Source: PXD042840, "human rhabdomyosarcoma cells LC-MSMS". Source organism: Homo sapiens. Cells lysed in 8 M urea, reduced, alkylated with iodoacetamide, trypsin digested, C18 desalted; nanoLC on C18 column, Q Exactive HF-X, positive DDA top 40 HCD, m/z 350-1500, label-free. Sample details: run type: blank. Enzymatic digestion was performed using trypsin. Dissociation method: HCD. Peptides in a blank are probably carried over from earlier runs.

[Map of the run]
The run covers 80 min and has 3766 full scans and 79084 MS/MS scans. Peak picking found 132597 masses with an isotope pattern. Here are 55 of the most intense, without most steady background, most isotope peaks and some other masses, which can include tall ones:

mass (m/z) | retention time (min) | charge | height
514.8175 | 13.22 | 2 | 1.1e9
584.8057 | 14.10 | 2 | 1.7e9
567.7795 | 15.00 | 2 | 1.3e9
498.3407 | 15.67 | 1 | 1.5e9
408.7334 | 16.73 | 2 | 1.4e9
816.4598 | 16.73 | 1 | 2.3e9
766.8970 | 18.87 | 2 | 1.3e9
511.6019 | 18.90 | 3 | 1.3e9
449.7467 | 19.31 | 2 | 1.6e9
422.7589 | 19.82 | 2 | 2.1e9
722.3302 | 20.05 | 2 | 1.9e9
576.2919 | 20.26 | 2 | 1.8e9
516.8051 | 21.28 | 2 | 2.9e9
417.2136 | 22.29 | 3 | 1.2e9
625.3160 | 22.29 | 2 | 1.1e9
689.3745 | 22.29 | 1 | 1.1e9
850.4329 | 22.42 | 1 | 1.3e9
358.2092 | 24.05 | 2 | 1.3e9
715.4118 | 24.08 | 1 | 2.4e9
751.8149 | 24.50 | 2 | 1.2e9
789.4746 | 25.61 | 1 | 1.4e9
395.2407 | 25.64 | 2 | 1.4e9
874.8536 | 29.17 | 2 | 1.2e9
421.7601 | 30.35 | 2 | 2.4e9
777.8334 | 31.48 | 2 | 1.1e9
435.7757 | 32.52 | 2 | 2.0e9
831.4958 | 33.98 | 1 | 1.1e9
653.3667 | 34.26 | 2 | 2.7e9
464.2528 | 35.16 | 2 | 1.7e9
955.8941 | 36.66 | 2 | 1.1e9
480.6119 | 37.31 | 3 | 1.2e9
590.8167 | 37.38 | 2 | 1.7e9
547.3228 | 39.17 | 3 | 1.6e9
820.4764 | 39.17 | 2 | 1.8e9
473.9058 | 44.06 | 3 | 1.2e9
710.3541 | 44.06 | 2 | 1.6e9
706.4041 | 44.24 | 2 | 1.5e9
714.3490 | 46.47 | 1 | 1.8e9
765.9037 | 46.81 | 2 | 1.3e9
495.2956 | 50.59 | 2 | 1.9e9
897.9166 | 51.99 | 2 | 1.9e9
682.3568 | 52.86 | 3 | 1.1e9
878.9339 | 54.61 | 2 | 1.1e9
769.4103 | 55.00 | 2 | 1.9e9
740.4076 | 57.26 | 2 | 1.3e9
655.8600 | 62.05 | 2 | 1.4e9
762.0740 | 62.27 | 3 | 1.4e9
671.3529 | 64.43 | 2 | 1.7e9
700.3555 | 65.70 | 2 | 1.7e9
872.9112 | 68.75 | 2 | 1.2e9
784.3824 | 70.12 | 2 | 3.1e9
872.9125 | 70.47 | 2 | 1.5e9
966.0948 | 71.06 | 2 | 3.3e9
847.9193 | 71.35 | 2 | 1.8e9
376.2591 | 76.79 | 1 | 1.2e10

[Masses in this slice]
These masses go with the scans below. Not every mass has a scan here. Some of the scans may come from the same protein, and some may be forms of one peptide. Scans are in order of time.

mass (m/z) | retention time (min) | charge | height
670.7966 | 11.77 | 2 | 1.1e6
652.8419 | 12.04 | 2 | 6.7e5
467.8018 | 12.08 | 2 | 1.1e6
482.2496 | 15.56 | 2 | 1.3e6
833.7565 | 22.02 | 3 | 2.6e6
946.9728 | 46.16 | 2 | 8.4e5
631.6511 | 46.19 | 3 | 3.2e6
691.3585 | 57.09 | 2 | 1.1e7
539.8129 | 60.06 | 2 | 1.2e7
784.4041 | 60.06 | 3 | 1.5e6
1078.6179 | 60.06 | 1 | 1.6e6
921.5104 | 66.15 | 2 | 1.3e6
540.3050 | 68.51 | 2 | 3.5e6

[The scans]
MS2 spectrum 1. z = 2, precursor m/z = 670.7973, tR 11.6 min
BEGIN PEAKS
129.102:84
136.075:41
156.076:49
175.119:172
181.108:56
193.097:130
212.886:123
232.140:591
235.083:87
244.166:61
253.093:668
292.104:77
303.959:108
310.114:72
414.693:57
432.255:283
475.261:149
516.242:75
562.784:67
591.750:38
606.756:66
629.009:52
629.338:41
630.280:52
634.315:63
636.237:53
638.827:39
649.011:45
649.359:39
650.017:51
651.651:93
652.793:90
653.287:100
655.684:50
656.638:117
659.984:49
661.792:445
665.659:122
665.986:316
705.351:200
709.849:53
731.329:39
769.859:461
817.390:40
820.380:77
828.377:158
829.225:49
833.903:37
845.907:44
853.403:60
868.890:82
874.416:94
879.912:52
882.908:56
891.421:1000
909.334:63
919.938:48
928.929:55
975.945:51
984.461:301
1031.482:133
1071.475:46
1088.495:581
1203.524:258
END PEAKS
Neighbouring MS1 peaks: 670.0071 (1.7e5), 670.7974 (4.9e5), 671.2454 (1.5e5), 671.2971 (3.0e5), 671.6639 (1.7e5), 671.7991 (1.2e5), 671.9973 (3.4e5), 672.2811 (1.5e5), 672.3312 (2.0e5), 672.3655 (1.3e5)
Peptide call: HN[+0.9840]GPNDASDGTVR
Confidence: secure
Protein: Heterogeneous nuclear ribonucleoprotein H3 (HNRNPH3, P31942)
Ion assignments:
BEGIN PEAKS
129.102:84 (n/a)
136.075:41 (n/a)
156.076:49 (n/a)
175.119:172 (y1)
181.108:56 (n/a)
193.097:130 (n/a)
212.886:123 (n/a)
232.140:591 (n/a)
235.083:87 (b2-H2O)
244.166:61 (n/a)
253.093:668 (b2)
292.104:77 (b3-H2O)
303.959:108 (n/a)
310.114:72 (b3)
414.693:57 (n/a)
432.255:283 (y4)
475.261:149 (n/a)
516.242:75 (y10++)
562.784:67 (n/a)
591.750:38 (n/a)
606.756:66 (n/a)
629.009:52 (n/a)
629.338:41 (n/a)
630.280:52 (n/a)
634.315:63 (y6)
636.237:53 (b6)
638.827:39 (n/a)
649.011:45 (n/a)
649.359:39 (n/a)
650.017:51 (n/a)
651.651:93 (n/a)
652.793:90 (n/a)
653.287:100 (n/a)
655.684:50 (n/a)
656.638:117 (n/a)
659.984:49 (n/a)
661.792:445 (prec-H2O++)
665.659:122 (n/a)
665.986:316 (n/a)
705.351:200 (y7)
709.849:53 (n/a)
731.329:39 (n/a)
769.859:461 (n/a)
817.390:40 (n/a)
820.380:77 (y8)
828.377:158 (n/a)
829.225:49 (n/a)
833.903:37 (n/a)
845.907:44 (n/a)
853.403:60 (n/a)
868.890:82 (n/a)
874.416:94 (n/a)
879.912:52 (n/a)
882.908:56 (n/a)
891.421:1000 (n/a)
909.334:63 (b9)
919.938:48 (n/a)
928.929:55 (n/a)
975.945:51 (n/a)
984.461:301 (n/a)
1031.482:133 (y10)
1071.475:46 (y11-NH3)
1088.495:581 (y11)
1203.524:258 (y12)
END PEAKS

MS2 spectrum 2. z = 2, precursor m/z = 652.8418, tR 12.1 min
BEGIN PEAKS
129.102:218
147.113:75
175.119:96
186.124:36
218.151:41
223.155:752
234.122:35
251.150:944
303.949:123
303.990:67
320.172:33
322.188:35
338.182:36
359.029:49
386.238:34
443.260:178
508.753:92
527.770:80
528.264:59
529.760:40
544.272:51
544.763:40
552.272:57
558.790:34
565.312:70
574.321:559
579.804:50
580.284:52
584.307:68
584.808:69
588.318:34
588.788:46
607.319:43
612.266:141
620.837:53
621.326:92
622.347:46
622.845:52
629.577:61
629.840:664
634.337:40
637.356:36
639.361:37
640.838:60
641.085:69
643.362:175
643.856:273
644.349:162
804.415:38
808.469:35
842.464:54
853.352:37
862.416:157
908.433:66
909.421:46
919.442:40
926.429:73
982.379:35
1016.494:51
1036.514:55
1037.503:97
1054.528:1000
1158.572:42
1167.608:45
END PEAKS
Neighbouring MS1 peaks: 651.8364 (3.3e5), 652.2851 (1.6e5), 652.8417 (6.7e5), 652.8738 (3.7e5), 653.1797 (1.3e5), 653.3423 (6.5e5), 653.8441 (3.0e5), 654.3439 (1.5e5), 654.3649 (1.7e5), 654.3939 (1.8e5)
Peptide call: HLPDRQDGPAAK
Confidence: secure
Protein: G-patch domain and KOW motifs-containing protein (GPKOW, Q92917)
Ion assignments:
BEGIN PEAKS
129.102:218 (y1-H2O)
147.113:75 (y1)
175.119:96 (n/a)
186.124:36 (n/a)
218.151:41 (y2)
223.155:752 (a2)
234.122:35 (n/a)
251.150:944 (b2)
303.949:123 (n/a)
303.990:67 (n/a)
320.172:33 (n/a)
322.188:35 (n/a)
338.182:36 (n/a)
359.029:49 (n/a)
386.238:34 (y4)
443.260:178 (y5)
508.753:92 (b9++)
527.770:80 (y10++)
528.264:59 (n/a)
529.760:40 (n/a)
544.272:51 (b10++)
544.763:40 (n/a)
552.272:57 (n/a)
558.790:34 (n/a)
565.312:70 (n/a)
574.321:559 (n/a)
579.804:50 (n/a)
580.284:52 (n/a)
584.307:68 (y11++)
584.808:69 (y11++ M+1)
588.318:34 (n/a)
588.788:46 (n/a)
607.319:43 (n/a)
612.266:141 (n/a)
620.837:53 (n/a)
621.326:92 (n/a)
622.347:46 (n/a)
622.845:52 (n/a)
629.577:61 (n/a)
629.840:664 (n/a)
634.337:40 (n/a)
637.356:36 (n/a)
639.361:37 (n/a)
640.838:60 (n/a)
641.085:69 (n/a)
643.362:175 (n/a)
643.856:273 (n/a)
644.349:162 (n/a)
804.415:38 (n/a)
808.469:35 (n/a)
842.464:54 (y8)
853.352:37 (n/a)
862.416:157 (b7)
908.433:66 (n/a)
909.421:46 (n/a)
919.442:40 (b8)
926.429:73 (n/a)
982.379:35 (n/a)
1016.494:51 (b9)
1036.514:55 (y10-H2O)
1037.503:97 (y10-NH3)
1054.528:1000 (y10)
1158.572:42 (b11)
1167.608:45 (y11)
END PEAKS

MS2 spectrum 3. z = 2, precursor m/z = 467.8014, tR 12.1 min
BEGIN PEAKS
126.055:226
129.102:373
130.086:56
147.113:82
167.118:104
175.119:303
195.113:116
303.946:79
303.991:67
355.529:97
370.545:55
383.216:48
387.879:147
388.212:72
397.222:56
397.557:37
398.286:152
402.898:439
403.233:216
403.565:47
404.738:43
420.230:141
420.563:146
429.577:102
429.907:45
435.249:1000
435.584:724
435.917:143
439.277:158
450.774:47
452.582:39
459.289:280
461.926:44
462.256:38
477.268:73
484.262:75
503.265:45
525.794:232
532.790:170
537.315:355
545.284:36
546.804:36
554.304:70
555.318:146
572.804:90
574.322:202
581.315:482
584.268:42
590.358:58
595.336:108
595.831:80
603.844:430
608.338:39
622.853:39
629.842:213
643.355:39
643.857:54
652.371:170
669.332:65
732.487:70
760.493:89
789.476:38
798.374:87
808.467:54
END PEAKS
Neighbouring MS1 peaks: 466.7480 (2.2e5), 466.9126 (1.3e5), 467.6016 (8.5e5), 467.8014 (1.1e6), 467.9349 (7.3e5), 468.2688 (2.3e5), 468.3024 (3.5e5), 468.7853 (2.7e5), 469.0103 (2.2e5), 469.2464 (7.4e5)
Peptide call: KLRPPPAR
Confidence: favoured
Protein: Insulin-like growth factor-binding protein 2 (IGFBP2, P18065), if the peptide is right
Ion assignments:
BEGIN PEAKS
126.055:226 (n/a)
129.102:373 (n/a)
130.086:56 (n/a)
147.113:82 (n/a)
167.118:104 (n/a)
175.119:303 (y1)
195.113:116 (n/a)
303.946:79 (n/a)
303.991:67 (n/a)
355.529:97 (n/a)
370.545:55 (n/a)
383.216:48 (n/a)
387.879:147 (n/a)
388.212:72 (n/a)
397.222:56 (n/a)
397.557:37 (n/a)
398.286:152 (b3)
402.898:439 (n/a)
403.233:216 (n/a)
403.565:47 (n/a)
404.738:43 (n/a)
420.230:141 (n/a)
420.563:146 (n/a)
429.577:102 (n/a)
429.907:45 (n/a)
435.249:1000 (n/a)
435.584:724 (n/a)
435.917:143 (n/a)
439.277:158 (n/a)
450.774:47 (n/a)
452.582:39 (n/a)
459.289:280 (prec-NH3++)
461.926:44 (n/a)
462.256:38 (n/a)
477.268:73 (n/a)
484.262:75 (n/a)
503.265:45 (n/a)
525.794:232 (n/a)
532.790:170 (n/a)
537.315:355 (y5)
545.284:36 (n/a)
546.804:36 (n/a)
554.304:70 (n/a)
555.318:146 (n/a)
572.804:90 (n/a)
574.322:202 (n/a)
581.315:482 (n/a)
584.268:42 (n/a)
590.358:58 (n/a)
595.336:108 (n/a)
595.831:80 (n/a)
603.844:430 (n/a)
608.338:39 (n/a)
622.853:39 (n/a)
629.842:213 (n/a)
643.355:39 (n/a)
643.857:54 (n/a)
652.371:170 (n/a)
669.332:65 (n/a)
732.487:70 (a7)
760.493:89 (b7)
789.476:38 (y7-NH3)
798.374:87 (n/a)
808.467:54 (n/a)
END PEAKS

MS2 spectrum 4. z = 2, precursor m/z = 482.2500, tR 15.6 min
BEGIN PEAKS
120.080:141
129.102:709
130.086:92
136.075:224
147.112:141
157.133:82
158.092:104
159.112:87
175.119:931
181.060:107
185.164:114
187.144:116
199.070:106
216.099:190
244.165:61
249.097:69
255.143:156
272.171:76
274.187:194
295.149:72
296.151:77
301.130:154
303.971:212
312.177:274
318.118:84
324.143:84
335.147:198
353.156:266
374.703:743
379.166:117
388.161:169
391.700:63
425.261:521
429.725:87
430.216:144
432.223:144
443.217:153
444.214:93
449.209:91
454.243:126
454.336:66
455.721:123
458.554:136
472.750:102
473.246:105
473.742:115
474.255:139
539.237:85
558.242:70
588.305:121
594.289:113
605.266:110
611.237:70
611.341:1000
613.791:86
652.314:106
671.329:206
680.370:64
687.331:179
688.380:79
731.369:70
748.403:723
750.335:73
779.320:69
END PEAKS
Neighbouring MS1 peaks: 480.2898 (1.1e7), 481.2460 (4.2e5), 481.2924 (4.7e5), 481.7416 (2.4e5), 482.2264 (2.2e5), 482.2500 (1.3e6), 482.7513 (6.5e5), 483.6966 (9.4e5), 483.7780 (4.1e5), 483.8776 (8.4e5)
Peptide call: SQHWLHR
Confidence: secure
Protein: G-patch domain and KOW motifs-containing protein (GPKOW, Q92917)
Ion assignments:
BEGIN PEAKS
120.080:141 (n/a)
129.102:709 (n/a)
130.086:92 (n/a)
136.075:224 (n/a)
147.112:141 (n/a)
157.133:82 (n/a)
158.092:104 (y1-NH3)
159.112:87 (n/a)
175.119:931 (y1)
181.060:107 (n/a)
185.164:114 (n/a)
187.144:116 (n/a)
199.070:106 (b2-NH3)
216.099:190 (b2)
244.165:61 (n/a)
249.097:69 (n/a)
255.143:156 (n/a)
272.171:76 (n/a)
274.187:194 (n/a)
295.149:72 (y2-NH3)
296.151:77 (internal HW-CO)
301.130:154 (n/a)
303.971:212 (n/a)
312.177:274 (y2)
318.118:84 (n/a)
324.143:84 (internal HW)
335.147:198 (b3-H2O)
353.156:266 (b3)
374.703:743 (y5++)
379.166:117 (n/a)
388.161:169 (n/a)
391.700:63 (n/a)
425.261:521 (y3)
429.725:87 (n/a)
430.216:144 (y6-NH3++)
432.223:144 (n/a)
443.217:153 (n/a)
444.214:93 (n/a)
449.209:91 (n/a)
454.243:126 (n/a)
454.336:66 (n/a)
455.721:123 (n/a)
458.554:136 (n/a)
472.750:102 (n/a)
473.246:105 (prec-H2O++)
473.742:115 (n/a)
474.255:139 (n/a)
539.237:85 (b4)
558.242:70 (n/a)
588.305:121 (n/a)
594.289:113 (n/a)
605.266:110 (n/a)
611.237:70 (n/a)
611.341:1000 (y4)
613.791:86 (n/a)
652.314:106 (b5)
671.329:206 (n/a)
680.370:64 (n/a)
687.331:179 (n/a)
688.380:79 (n/a)
731.369:70 (y5-NH3)
748.403:723 (y5)
750.335:73 (n/a)
779.320:69 (n/a)
END PEAKS

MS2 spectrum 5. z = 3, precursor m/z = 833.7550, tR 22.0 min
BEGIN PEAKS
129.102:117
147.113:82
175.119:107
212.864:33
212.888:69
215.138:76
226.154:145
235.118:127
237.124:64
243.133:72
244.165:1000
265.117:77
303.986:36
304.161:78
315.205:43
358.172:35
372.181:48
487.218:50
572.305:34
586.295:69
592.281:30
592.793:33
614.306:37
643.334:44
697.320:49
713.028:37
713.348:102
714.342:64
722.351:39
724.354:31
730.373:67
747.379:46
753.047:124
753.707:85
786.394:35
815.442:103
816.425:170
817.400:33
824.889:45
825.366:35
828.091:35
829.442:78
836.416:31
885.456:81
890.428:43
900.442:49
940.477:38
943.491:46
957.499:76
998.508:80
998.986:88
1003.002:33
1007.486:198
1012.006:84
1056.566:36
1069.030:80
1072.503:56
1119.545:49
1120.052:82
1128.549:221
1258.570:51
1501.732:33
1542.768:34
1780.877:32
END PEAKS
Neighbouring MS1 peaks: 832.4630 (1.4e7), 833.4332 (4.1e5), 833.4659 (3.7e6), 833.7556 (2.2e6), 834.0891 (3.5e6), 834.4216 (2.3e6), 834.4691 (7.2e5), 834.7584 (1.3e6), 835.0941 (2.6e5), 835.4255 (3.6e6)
Peptide call: IEPHHTAVLGEGDSVQVENKDPK
Confidence: secure
Protein: Pirin (PIR, O00625)
Ion assignments:
BEGIN PEAKS
129.102:117 (y1-H2O)
147.113:82 (y1)
175.119:107 (n/a)
212.864:33 (n/a)
212.888:69 (n/a)
215.138:76 (a2)
226.154:145 (y2-H2O)
235.118:127 (internal PH)
237.124:64 (n/a)
243.133:72 (b2)
244.165:1000 (y2)
265.117:77 (n/a)
303.986:36 (n/a)
304.161:78 (n/a)
315.205:43 (n/a)
358.172:35 (internal NKD)
372.181:48 (internal PHH)
487.218:50 (internal ENKD)
572.305:34 (y10++)
586.295:69 (n/a)
592.281:30 (n/a)
592.793:33 (n/a)
614.306:37 (b5)
643.334:44 (internal PHHTAV)
697.320:49 (n/a)
713.028:37 (n/a)
713.348:102 (y6-NH3)
714.342:64 (y13-NH3++)
722.351:39 (b14++)
724.354:31 (n/a)
730.373:67 (y6)
747.379:46 (n/a)
753.047:124 (y21+++)
753.707:85 (n/a)
786.394:35 (b7)
815.442:103 (n/a)
816.425:170 (n/a)
817.400:33 (n/a)
824.889:45 (n/a)
825.366:35 (n/a)
828.091:35 (prec-NH3+++)
829.442:78 (y7)
836.416:31 (n/a)
885.456:81 (b8)
890.428:43 (n/a)
900.442:49 (n/a)
940.477:38 (y8-NH3)
943.491:46 (y18++)
957.499:76 (y8)
998.508:80 (n/a)
998.986:88 (n/a)
1003.002:33 (y19-H2O++)
1007.486:198 (n/a)
1012.006:84 (y19++)
1056.566:36 (y9)
1069.030:80 (n/a)
1072.503:56 (n/a)
1119.545:49 (b21-H2O++)
1120.052:82 (b21-NH3++)
1128.549:221 (b21++)
1258.570:51 (n/a)
1501.732:33 (y14)
1542.768:34 (b15)
1780.877:32 (n/a)
END PEAKS

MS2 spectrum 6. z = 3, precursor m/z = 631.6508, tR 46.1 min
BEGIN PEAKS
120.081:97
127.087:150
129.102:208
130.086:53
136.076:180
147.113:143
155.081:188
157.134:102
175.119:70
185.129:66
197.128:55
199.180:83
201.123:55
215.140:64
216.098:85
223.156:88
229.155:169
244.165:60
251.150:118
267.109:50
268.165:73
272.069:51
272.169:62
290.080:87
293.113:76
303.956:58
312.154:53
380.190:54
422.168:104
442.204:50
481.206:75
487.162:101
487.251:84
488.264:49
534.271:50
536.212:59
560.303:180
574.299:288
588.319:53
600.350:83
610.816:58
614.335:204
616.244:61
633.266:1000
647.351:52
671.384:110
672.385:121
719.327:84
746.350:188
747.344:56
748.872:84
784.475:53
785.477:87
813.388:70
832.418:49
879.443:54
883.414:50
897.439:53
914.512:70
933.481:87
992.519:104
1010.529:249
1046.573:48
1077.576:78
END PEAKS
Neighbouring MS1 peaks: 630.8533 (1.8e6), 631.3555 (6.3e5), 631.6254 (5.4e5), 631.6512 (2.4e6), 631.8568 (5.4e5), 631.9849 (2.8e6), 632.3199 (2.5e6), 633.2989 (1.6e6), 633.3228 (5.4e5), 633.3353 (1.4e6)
Peptide call: GPLEHLYSLHIPNC[+57.0215]DK
Confidence: secure
Protein: Insulin-like growth factor-binding protein 2 (IGFBP2, P18065)
Ion assignments:
BEGIN PEAKS
120.081:97 (n/a)
127.087:150 (a2)
129.102:208 (y1-H2O)
130.086:53 (y1-NH3)
136.076:180 (imm Y)
147.113:143 (y1)
155.081:188 (b2)
157.134:102 (n/a)
175.119:70 (n/a)
185.129:66 (n/a)
197.128:55 (n/a)
199.180:83 (n/a)
201.123:55 (internal SL)
215.140:64 (n/a)
216.098:85 (n/a)
223.156:88 (internal HL-CO)
229.155:169 (n/a)
244.165:60 (n/a)
251.150:118 (internal HL)
267.109:50 (internal EH)
268.165:73 (b3)
272.069:51 (n/a)
272.169:62 (n/a)
290.080:87 (n/a)
293.113:76 (n/a)
303.956:58 (n/a)
312.154:53 (n/a)
380.190:54 (internal LEH)
422.168:104 (y3)
442.204:50 (y7++)
481.206:75 (n/a)
487.162:101 (internal PNC[+57.0215]D)
487.251:84 (n/a)
488.264:49 (n/a)
534.271:50 (b5)
536.212:59 (y4)
560.303:180 (n/a)
574.299:288 (b10++)
588.319:53 (n/a)
600.350:83 (n/a)
610.816:58 (n/a)
614.335:204 (n/a)
616.244:61 (y5-NH3)
633.266:1000 (y5)
647.351:52 (b6)
671.384:110 (n/a)
672.385:121 (n/a)
719.327:84 (n/a)
746.350:188 (y6)
747.344:56 (n/a)
748.872:84 (y12++)
784.475:53 (n/a)
785.477:87 (n/a)
813.388:70 (y13++)
832.418:49 (n/a)
879.443:54 (b8-H2O)
883.414:50 (y7)
897.439:53 (b8)
914.512:70 (n/a)
933.481:87 (n/a)
992.519:104 (b9-H2O)
1010.529:249 (b9)
1046.573:48 (n/a)
1077.576:78 (n/a)
END PEAKS

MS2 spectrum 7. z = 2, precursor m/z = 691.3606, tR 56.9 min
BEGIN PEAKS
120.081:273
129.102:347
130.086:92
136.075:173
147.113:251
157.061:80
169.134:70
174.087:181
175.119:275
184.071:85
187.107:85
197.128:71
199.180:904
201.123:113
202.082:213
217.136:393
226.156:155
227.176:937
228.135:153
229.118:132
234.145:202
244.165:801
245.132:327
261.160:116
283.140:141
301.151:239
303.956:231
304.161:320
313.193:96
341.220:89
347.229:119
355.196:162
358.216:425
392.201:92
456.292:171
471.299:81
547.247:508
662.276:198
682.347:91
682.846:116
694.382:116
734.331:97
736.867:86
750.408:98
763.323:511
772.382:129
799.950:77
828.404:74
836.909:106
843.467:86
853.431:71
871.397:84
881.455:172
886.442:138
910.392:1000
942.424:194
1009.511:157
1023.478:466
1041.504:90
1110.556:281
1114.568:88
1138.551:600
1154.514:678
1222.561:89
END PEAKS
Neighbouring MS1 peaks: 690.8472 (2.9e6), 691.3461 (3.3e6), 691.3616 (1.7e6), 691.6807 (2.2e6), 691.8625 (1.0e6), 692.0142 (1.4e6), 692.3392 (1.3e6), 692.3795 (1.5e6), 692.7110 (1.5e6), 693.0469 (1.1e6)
Peptide call: RLFFWMQEPK
Confidence: secure
Protein: Proteasomal ubiquitin receptor ADRM1 (ADRM1, Q16186)
Ion assignments:
BEGIN PEAKS
120.081:273 (imm F)
129.102:347 (y1-H2O)
130.086:92 (y1-NH3)
136.075:173 (n/a)
147.113:251 (y1)
157.061:80 (n/a)
169.134:70 (n/a)
174.087:181 (n/a)
175.119:275 (n/a)
184.071:85 (n/a)
187.107:85 (n/a)
197.128:71 (n/a)
199.180:904 (n/a)
201.123:113 (n/a)
202.082:213 (n/a)
217.136:393 (n/a)
226.156:155 (y2-H2O)
227.176:937 (n/a)
228.135:153 (n/a)
229.118:132 (n/a)
234.145:202 (n/a)
244.165:801 (y2)
245.132:327 (n/a)
261.160:116 (n/a)
283.140:141 (n/a)
301.151:239 (n/a)
303.956:231 (n/a)
304.161:320 (n/a)
313.193:96 (n/a)
341.220:89 (n/a)
347.229:119 (n/a)
355.196:162 (y3-H2O)
358.216:425 (n/a)
392.201:92 (n/a)
456.292:171 (n/a)
471.299:81 (n/a)
547.247:508 (n/a)
662.276:198 (n/a)
682.347:91 (prec-H2O++)
682.846:116 (prec-NH3++)
694.382:116 (n/a)
734.331:97 (n/a)
736.867:86 (n/a)
750.408:98 (b5)
763.323:511 (n/a)
772.382:129 (n/a)
799.950:77 (n/a)
828.404:74 (n/a)
836.909:106 (n/a)
843.467:86 (n/a)
853.431:71 (n/a)
871.397:84 (n/a)
881.455:172 (b6)
886.442:138 (n/a)
910.392:1000 (n/a)
942.424:194 (n/a)
1009.511:157 (b7)
1023.478:466 (n/a)
1041.504:90 (n/a)
1110.556:281 (a8)
1114.568:88 (n/a)
1138.551:600 (b8)
1154.514:678 (n/a)
1222.561:89 (n/a)
END PEAKS
Likely also present: IIMLFTDGGEER (2+), giving y1 at 175.119; b2 at 227.176; y2 at 304.161; b3 at 358.216; b4 at 471.299; y5 at 547.247; y6 at 662.276; y7 at 763.323; y8 at 910.392; y9 at 1023.478; y10 at 1154.514

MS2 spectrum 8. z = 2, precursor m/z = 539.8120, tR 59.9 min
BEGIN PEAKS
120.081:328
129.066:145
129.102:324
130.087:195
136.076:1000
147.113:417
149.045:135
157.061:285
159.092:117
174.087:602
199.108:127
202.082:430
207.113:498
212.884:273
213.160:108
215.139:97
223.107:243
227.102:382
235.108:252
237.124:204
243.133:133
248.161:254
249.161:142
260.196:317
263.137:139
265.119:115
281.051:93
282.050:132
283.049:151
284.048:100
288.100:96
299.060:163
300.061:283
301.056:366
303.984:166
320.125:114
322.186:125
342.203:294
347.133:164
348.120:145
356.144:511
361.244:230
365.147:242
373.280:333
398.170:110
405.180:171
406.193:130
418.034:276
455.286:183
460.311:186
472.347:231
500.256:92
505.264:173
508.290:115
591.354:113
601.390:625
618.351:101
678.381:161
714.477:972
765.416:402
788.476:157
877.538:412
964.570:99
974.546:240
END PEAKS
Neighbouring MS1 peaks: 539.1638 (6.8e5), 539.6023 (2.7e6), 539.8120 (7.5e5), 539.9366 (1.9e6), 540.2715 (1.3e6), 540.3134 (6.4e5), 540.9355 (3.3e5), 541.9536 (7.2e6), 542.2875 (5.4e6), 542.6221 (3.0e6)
Peptide call: NSYLEVLLK
Confidence: secure
Protein: Protein disulfide-isomerase A6 (PDIA6, Q15084)
Ion assignments:
BEGIN PEAKS
120.081:328 (n/a)
129.066:145 (n/a)
129.102:324 (y1-H2O)
130.087:195 (y1-NH3)
136.076:1000 (imm Y)
147.113:417 (y1)
149.045:135 (n/a)
157.061:285 (n/a)
159.092:117 (n/a)
174.087:602 (a2)
199.108:127 (n/a)
202.082:430 (b2)
207.113:498 (n/a)
212.884:273 (n/a)
213.160:108 (n/a)
215.139:97 (n/a)
223.107:243 (n/a)
227.102:382 (n/a)
235.108:252 (n/a)
237.124:204 (n/a)
243.133:133 (n/a)
248.161:254 (n/a)
249.161:142 (n/a)
260.196:317 (y2)
263.137:139 (n/a)
265.119:115 (n/a)
281.051:93 (n/a)
282.050:132 (n/a)
283.049:151 (n/a)
284.048:100 (n/a)
288.100:96 (n/a)
299.060:163 (n/a)
300.061:283 (n/a)
301.056:366 (n/a)
303.984:166 (n/a)
320.125:114 (n/a)
322.186:125 (n/a)
342.203:294 (internal LEV)
347.133:164 (b3-H2O)
348.120:145 (b3-NH3)
356.144:511 (n/a)
361.244:230 (n/a)
365.147:242 (b3)
373.280:333 (y3)
398.170:110 (n/a)
405.180:171 (n/a)
406.193:130 (n/a)
418.034:276 (n/a)
455.286:183 (internal LEVL)
460.311:186 (n/a)
472.347:231 (y4)
500.256:92 (n/a)
505.264:173 (internal YLEV)
508.290:115 (n/a)
591.354:113 (n/a)
601.390:625 (y5)
618.351:101 (n/a)
678.381:161 (n/a)
714.477:972 (y6)
765.416:402 (n/a)
788.476:157 (n/a)
877.538:412 (y7)
964.570:99 (y8)
974.546:240 (n/a)
END PEAKS
Likely also present: SFYPEEVSSMVLTK (3+), giving b2 at 235.108; y2 at 248.161; y3 at 361.244; b3 at 398.170; y4 at 460.311; y5 at 591.354; y6 at 678.381; y7 at 765.416

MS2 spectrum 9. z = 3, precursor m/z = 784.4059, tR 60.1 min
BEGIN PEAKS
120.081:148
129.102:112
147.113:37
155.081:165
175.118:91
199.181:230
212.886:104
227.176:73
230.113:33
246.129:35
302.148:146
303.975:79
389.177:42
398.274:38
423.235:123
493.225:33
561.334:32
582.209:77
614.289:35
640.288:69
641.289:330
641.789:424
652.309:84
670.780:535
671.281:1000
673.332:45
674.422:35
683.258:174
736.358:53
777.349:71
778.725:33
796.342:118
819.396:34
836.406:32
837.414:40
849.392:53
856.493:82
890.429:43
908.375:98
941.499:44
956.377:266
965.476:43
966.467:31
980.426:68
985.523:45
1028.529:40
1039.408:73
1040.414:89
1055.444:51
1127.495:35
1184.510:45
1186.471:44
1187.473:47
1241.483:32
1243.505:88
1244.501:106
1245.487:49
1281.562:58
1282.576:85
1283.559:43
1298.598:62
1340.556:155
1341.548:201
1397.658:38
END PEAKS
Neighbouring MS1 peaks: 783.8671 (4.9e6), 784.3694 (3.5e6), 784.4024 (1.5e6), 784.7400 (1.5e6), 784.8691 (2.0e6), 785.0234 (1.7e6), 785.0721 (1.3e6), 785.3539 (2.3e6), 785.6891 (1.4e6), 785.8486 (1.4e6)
Peptide call: KGLVYIQQTDDSLIHFC[+57.0215]WK
Confidence: probable
Protein: Proteasomal ubiquitin receptor ADRM1 (ADRM1, Q16186)
Ion assignments:
BEGIN PEAKS
120.081:148 (imm F)
129.102:112 (y1-H2O)
147.113:37 (y1)
155.081:165 (n/a)
175.118:91 (n/a)
199.181:230 (n/a)
212.886:104 (n/a)
227.176:73 (n/a)
230.113:33 (n/a)
246.129:35 (n/a)
302.148:146 (n/a)
303.975:79 (n/a)
389.177:42 (y5++)
398.274:38 (b4)
423.235:123 (n/a)
493.225:33 (y3)
561.334:32 (b5)
582.209:77 (n/a)
614.289:35 (n/a)
640.288:69 (y4)
641.289:330 (n/a)
641.789:424 (n/a)
652.309:84 (n/a)
670.780:535 (n/a)
671.281:1000 (n/a)
673.332:45 (n/a)
674.422:35 (b6)
683.258:174 (n/a)
736.358:53 (n/a)
777.349:71 (y5)
778.725:33 (prec-NH3+++)
796.342:118 (n/a)
819.396:34 (n/a)
836.406:32 (n/a)
837.414:40 (n/a)
849.392:53 (n/a)
856.493:82 (n/a)
890.429:43 (y6)
908.375:98 (n/a)
941.499:44 (n/a)
956.377:266 (n/a)
965.476:43 (n/a)
966.467:31 (n/a)
980.426:68 (n/a)
985.523:45 (n/a)
1028.529:40 (n/a)
1039.408:73 (n/a)
1040.414:89 (n/a)
1055.444:51 (n/a)
1127.495:35 (n/a)
1184.510:45 (n/a)
1186.471:44 (n/a)
1187.473:47 (n/a)
1241.483:32 (n/a)
1243.505:88 (n/a)
1244.501:106 (n/a)
1245.487:49 (n/a)
1281.562:58 (n/a)
1282.576:85 (n/a)
1283.559:43 (n/a)
1298.598:62 (n/a)
1340.556:155 (n/a)
1341.548:201 (n/a)
1397.658:38 (n/a)
END PEAKS
Likely also present: KPESFFTQFDAVC[+57.0215]LTC[+57.0215]C[+57.0215]SR (3+), giving y1 at 175.118; y4 at 582.209; y5 at 683.258; y6 at 796.342; b7 at 837.414; y7 at 956.377; y8 at 1055.444; b11 at 1298.598

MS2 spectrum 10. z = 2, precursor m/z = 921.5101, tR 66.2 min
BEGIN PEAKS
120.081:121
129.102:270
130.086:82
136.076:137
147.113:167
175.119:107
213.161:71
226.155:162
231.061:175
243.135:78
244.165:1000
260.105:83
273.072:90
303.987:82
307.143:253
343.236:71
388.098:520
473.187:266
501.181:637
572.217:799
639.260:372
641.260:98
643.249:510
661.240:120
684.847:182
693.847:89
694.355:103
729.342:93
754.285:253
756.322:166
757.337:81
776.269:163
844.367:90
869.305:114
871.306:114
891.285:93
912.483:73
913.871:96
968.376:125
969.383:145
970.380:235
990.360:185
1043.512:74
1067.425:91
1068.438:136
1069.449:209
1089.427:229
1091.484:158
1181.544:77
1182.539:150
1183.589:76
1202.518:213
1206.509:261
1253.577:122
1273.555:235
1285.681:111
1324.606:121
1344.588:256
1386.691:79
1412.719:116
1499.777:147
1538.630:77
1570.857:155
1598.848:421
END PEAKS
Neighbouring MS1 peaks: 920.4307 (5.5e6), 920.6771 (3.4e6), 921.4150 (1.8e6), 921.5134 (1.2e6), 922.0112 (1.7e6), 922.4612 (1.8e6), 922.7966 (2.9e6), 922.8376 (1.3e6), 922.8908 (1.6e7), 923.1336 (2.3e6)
Peptide call: VLEGLREDMLETLVPK
Confidence: probable
Protein: G-patch domain and KOW motifs-containing protein (GPKOW, Q92917)
Ion assignments:
BEGIN PEAKS
120.081:121 (n/a)
129.102:270 (y1-H2O)
130.086:82 (y1-NH3)
136.076:137 (n/a)
147.113:167 (y1)
175.119:107 (n/a)
213.161:71 (b2)
226.155:162 (y2-H2O)
231.061:175 (n/a)
243.135:78 (n/a)
244.165:1000 (y2)
260.105:83 (n/a)
273.072:90 (n/a)
303.987:82 (n/a)
307.143:253 (n/a)
343.236:71 (y3)
388.098:520 (n/a)
473.187:266 (n/a)
501.181:637 (n/a)
572.217:799 (n/a)
639.260:372 (n/a)
641.260:98 (n/a)
643.249:510 (n/a)
661.240:120 (n/a)
684.847:182 (b12-H2O++)
693.847:89 (b12++)
694.355:103 (b12++ M+1)
729.342:93 (n/a)
754.285:253 (n/a)
756.322:166 (n/a)
757.337:81 (n/a)
776.269:163 (n/a)
844.367:90 (n/a)
869.305:114 (n/a)
871.306:114 (n/a)
891.285:93 (n/a)
912.483:73 (b8)
913.871:96 (n/a)
968.376:125 (n/a)
969.383:145 (n/a)
970.380:235 (n/a)
990.360:185 (n/a)
1043.512:74 (b9)
1067.425:91 (n/a)
1068.438:136 (n/a)
1069.449:209 (n/a)
1089.427:229 (n/a)
1091.484:158 (n/a)
1181.544:77 (n/a)
1182.539:150 (n/a)
1183.589:76 (n/a)
1202.518:213 (n/a)
1206.509:261 (n/a)
1253.577:122 (n/a)
1273.555:235 (n/a)
1285.681:111 (n/a)
1324.606:121 (n/a)
1344.588:256 (n/a)
1386.691:79 (b12)
1412.719:116 (n/a)
1499.777:147 (b13)
1538.630:77 (n/a)
1570.857:155 (a14)
1598.848:421 (b14)
END PEAKS

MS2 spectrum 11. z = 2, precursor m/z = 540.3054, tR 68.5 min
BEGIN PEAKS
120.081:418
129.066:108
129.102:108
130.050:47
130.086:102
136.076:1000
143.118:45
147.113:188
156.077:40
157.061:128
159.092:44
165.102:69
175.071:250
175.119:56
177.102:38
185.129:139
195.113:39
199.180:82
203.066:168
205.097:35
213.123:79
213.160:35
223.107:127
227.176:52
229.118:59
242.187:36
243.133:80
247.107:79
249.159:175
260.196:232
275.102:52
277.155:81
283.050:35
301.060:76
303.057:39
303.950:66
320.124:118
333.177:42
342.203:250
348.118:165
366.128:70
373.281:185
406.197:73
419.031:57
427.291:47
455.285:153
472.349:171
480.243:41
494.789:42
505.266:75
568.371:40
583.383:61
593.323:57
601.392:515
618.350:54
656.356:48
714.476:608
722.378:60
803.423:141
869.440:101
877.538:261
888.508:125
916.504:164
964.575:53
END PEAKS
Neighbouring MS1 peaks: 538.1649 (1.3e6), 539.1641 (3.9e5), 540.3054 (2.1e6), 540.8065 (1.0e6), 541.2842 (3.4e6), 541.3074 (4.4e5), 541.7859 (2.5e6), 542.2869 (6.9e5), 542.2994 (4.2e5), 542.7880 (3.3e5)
Compared with scan 8, this peptide measures about 0.99 Da heavier. The peaks in common include that scan's y1, y2, y3, y4, y5, y6, y7 and y8. Shifted by that mass: scan 8's b2 to 203.066, b3 to 366.128.
Peptide call: N[+0.9840]SYLEVLLK
Confidence: secure
Protein: Protein disulfide-isomerase A6 (PDIA6, Q15084)
Ion assignments:
BEGIN PEAKS
120.081:418 (n/a)
129.066:108 (n/a)
129.102:108 (y1-H2O)
130.050:47 (n/a)
130.086:102 (y1-NH3)
136.076:1000 (imm Y)
143.118:45 (n/a)
147.113:188 (y1)
156.077:40 (n/a)
157.061:128 (n/a)
159.092:44 (n/a)
165.102:69 (n/a)
175.071:250 (a2)
175.119:56 (n/a)
177.102:38 (n/a)
185.129:139 (n/a)
195.113:39 (n/a)
199.180:82 (internal LL-CO)
203.066:168 (b2)
205.097:35 (n/a)
213.123:79 (n/a)
213.160:35 (internal VL)
223.107:127 (n/a)
227.176:52 (internal LL)
229.118:59 (internal EV)
242.187:36 (y2-H2O)
243.133:80 (internal LE)
247.107:79 (n/a)
249.159:175 (internal YL-CO)
260.196:232 (y2)
275.102:52 (n/a)
277.155:81 (internal YL)
283.050:35 (n/a)
301.060:76 (n/a)
303.057:39 (n/a)
303.950:66 (n/a)
320.124:118 (n/a)
333.177:42 (n/a)
342.203:250 (internal LEV)
348.118:165 (b3-H2O)
366.128:70 (b3)
373.281:185 (y3)
406.197:73 (internal YLE)
419.031:57 (n/a)
427.291:47 (n/a)
455.285:153 (internal LEVL)
472.349:171 (y4)
480.243:41 (n/a)
494.789:42 (n/a)
505.266:75 (internal YLEV)
568.371:40 (n/a)
583.383:61 (y5-H2O)
593.323:57 (n/a)
601.392:515 (y5)
618.350:54 (n/a)
656.356:48 (n/a)
714.476:608 (y6)
722.378:60 (n/a)
803.423:141 (n/a)
869.440:101 (n/a)
877.538:261 (y7)
888.508:125 (n/a)
916.504:164 (n/a)
964.575:53 (y8)
END PEAKS

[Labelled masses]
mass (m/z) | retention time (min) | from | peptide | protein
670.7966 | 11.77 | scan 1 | HN[+0.9840]GPNDASDGTVR | HNRNPH3
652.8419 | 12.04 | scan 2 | HLPDRQDGPAAK | GPKOW
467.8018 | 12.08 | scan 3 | KLRPPPAR (uncertain) | IGFBP2, if the peptide is right
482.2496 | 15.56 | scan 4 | SQHWLHR | GPKOW
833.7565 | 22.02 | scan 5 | IEPHHTAVLGEGDSVQVENKDPK | PIR
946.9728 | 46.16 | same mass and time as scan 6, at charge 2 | GPLEHLYSLHIPNC[+57.0215]DK | IGFBP2
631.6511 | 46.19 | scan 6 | GPLEHLYSLHIPNC[+57.0215]DK | IGFBP2
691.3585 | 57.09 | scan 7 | RLFFWMQEPK | ADRM1
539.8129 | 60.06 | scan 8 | NSYLEVLLK | PDIA6
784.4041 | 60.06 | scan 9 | KGLVYIQQTDDSLIHFC[+57.0215]WK | ADRM1
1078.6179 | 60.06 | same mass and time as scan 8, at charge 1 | NSYLEVLLK | PDIA6
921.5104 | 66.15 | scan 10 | VLEGLREDMLETLVPK | GPKOW
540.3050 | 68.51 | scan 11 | N[+0.9840]SYLEVLLK | PDIA6

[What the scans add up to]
- Scans 2, 4 and 10: 3 peptides of G-patch domain and KOW motifs-containing protein (GPKOW, Q92917). These scans cover residues 335-346, 354-360 and 401-416 of its 476 residues.
- Scans 7 and 9: 2 peptides of Proteasomal ubiquitin receptor ADRM1 (ADRM1, Q16186). These scans cover residues 44-62 and 104-113 of its 407 residues.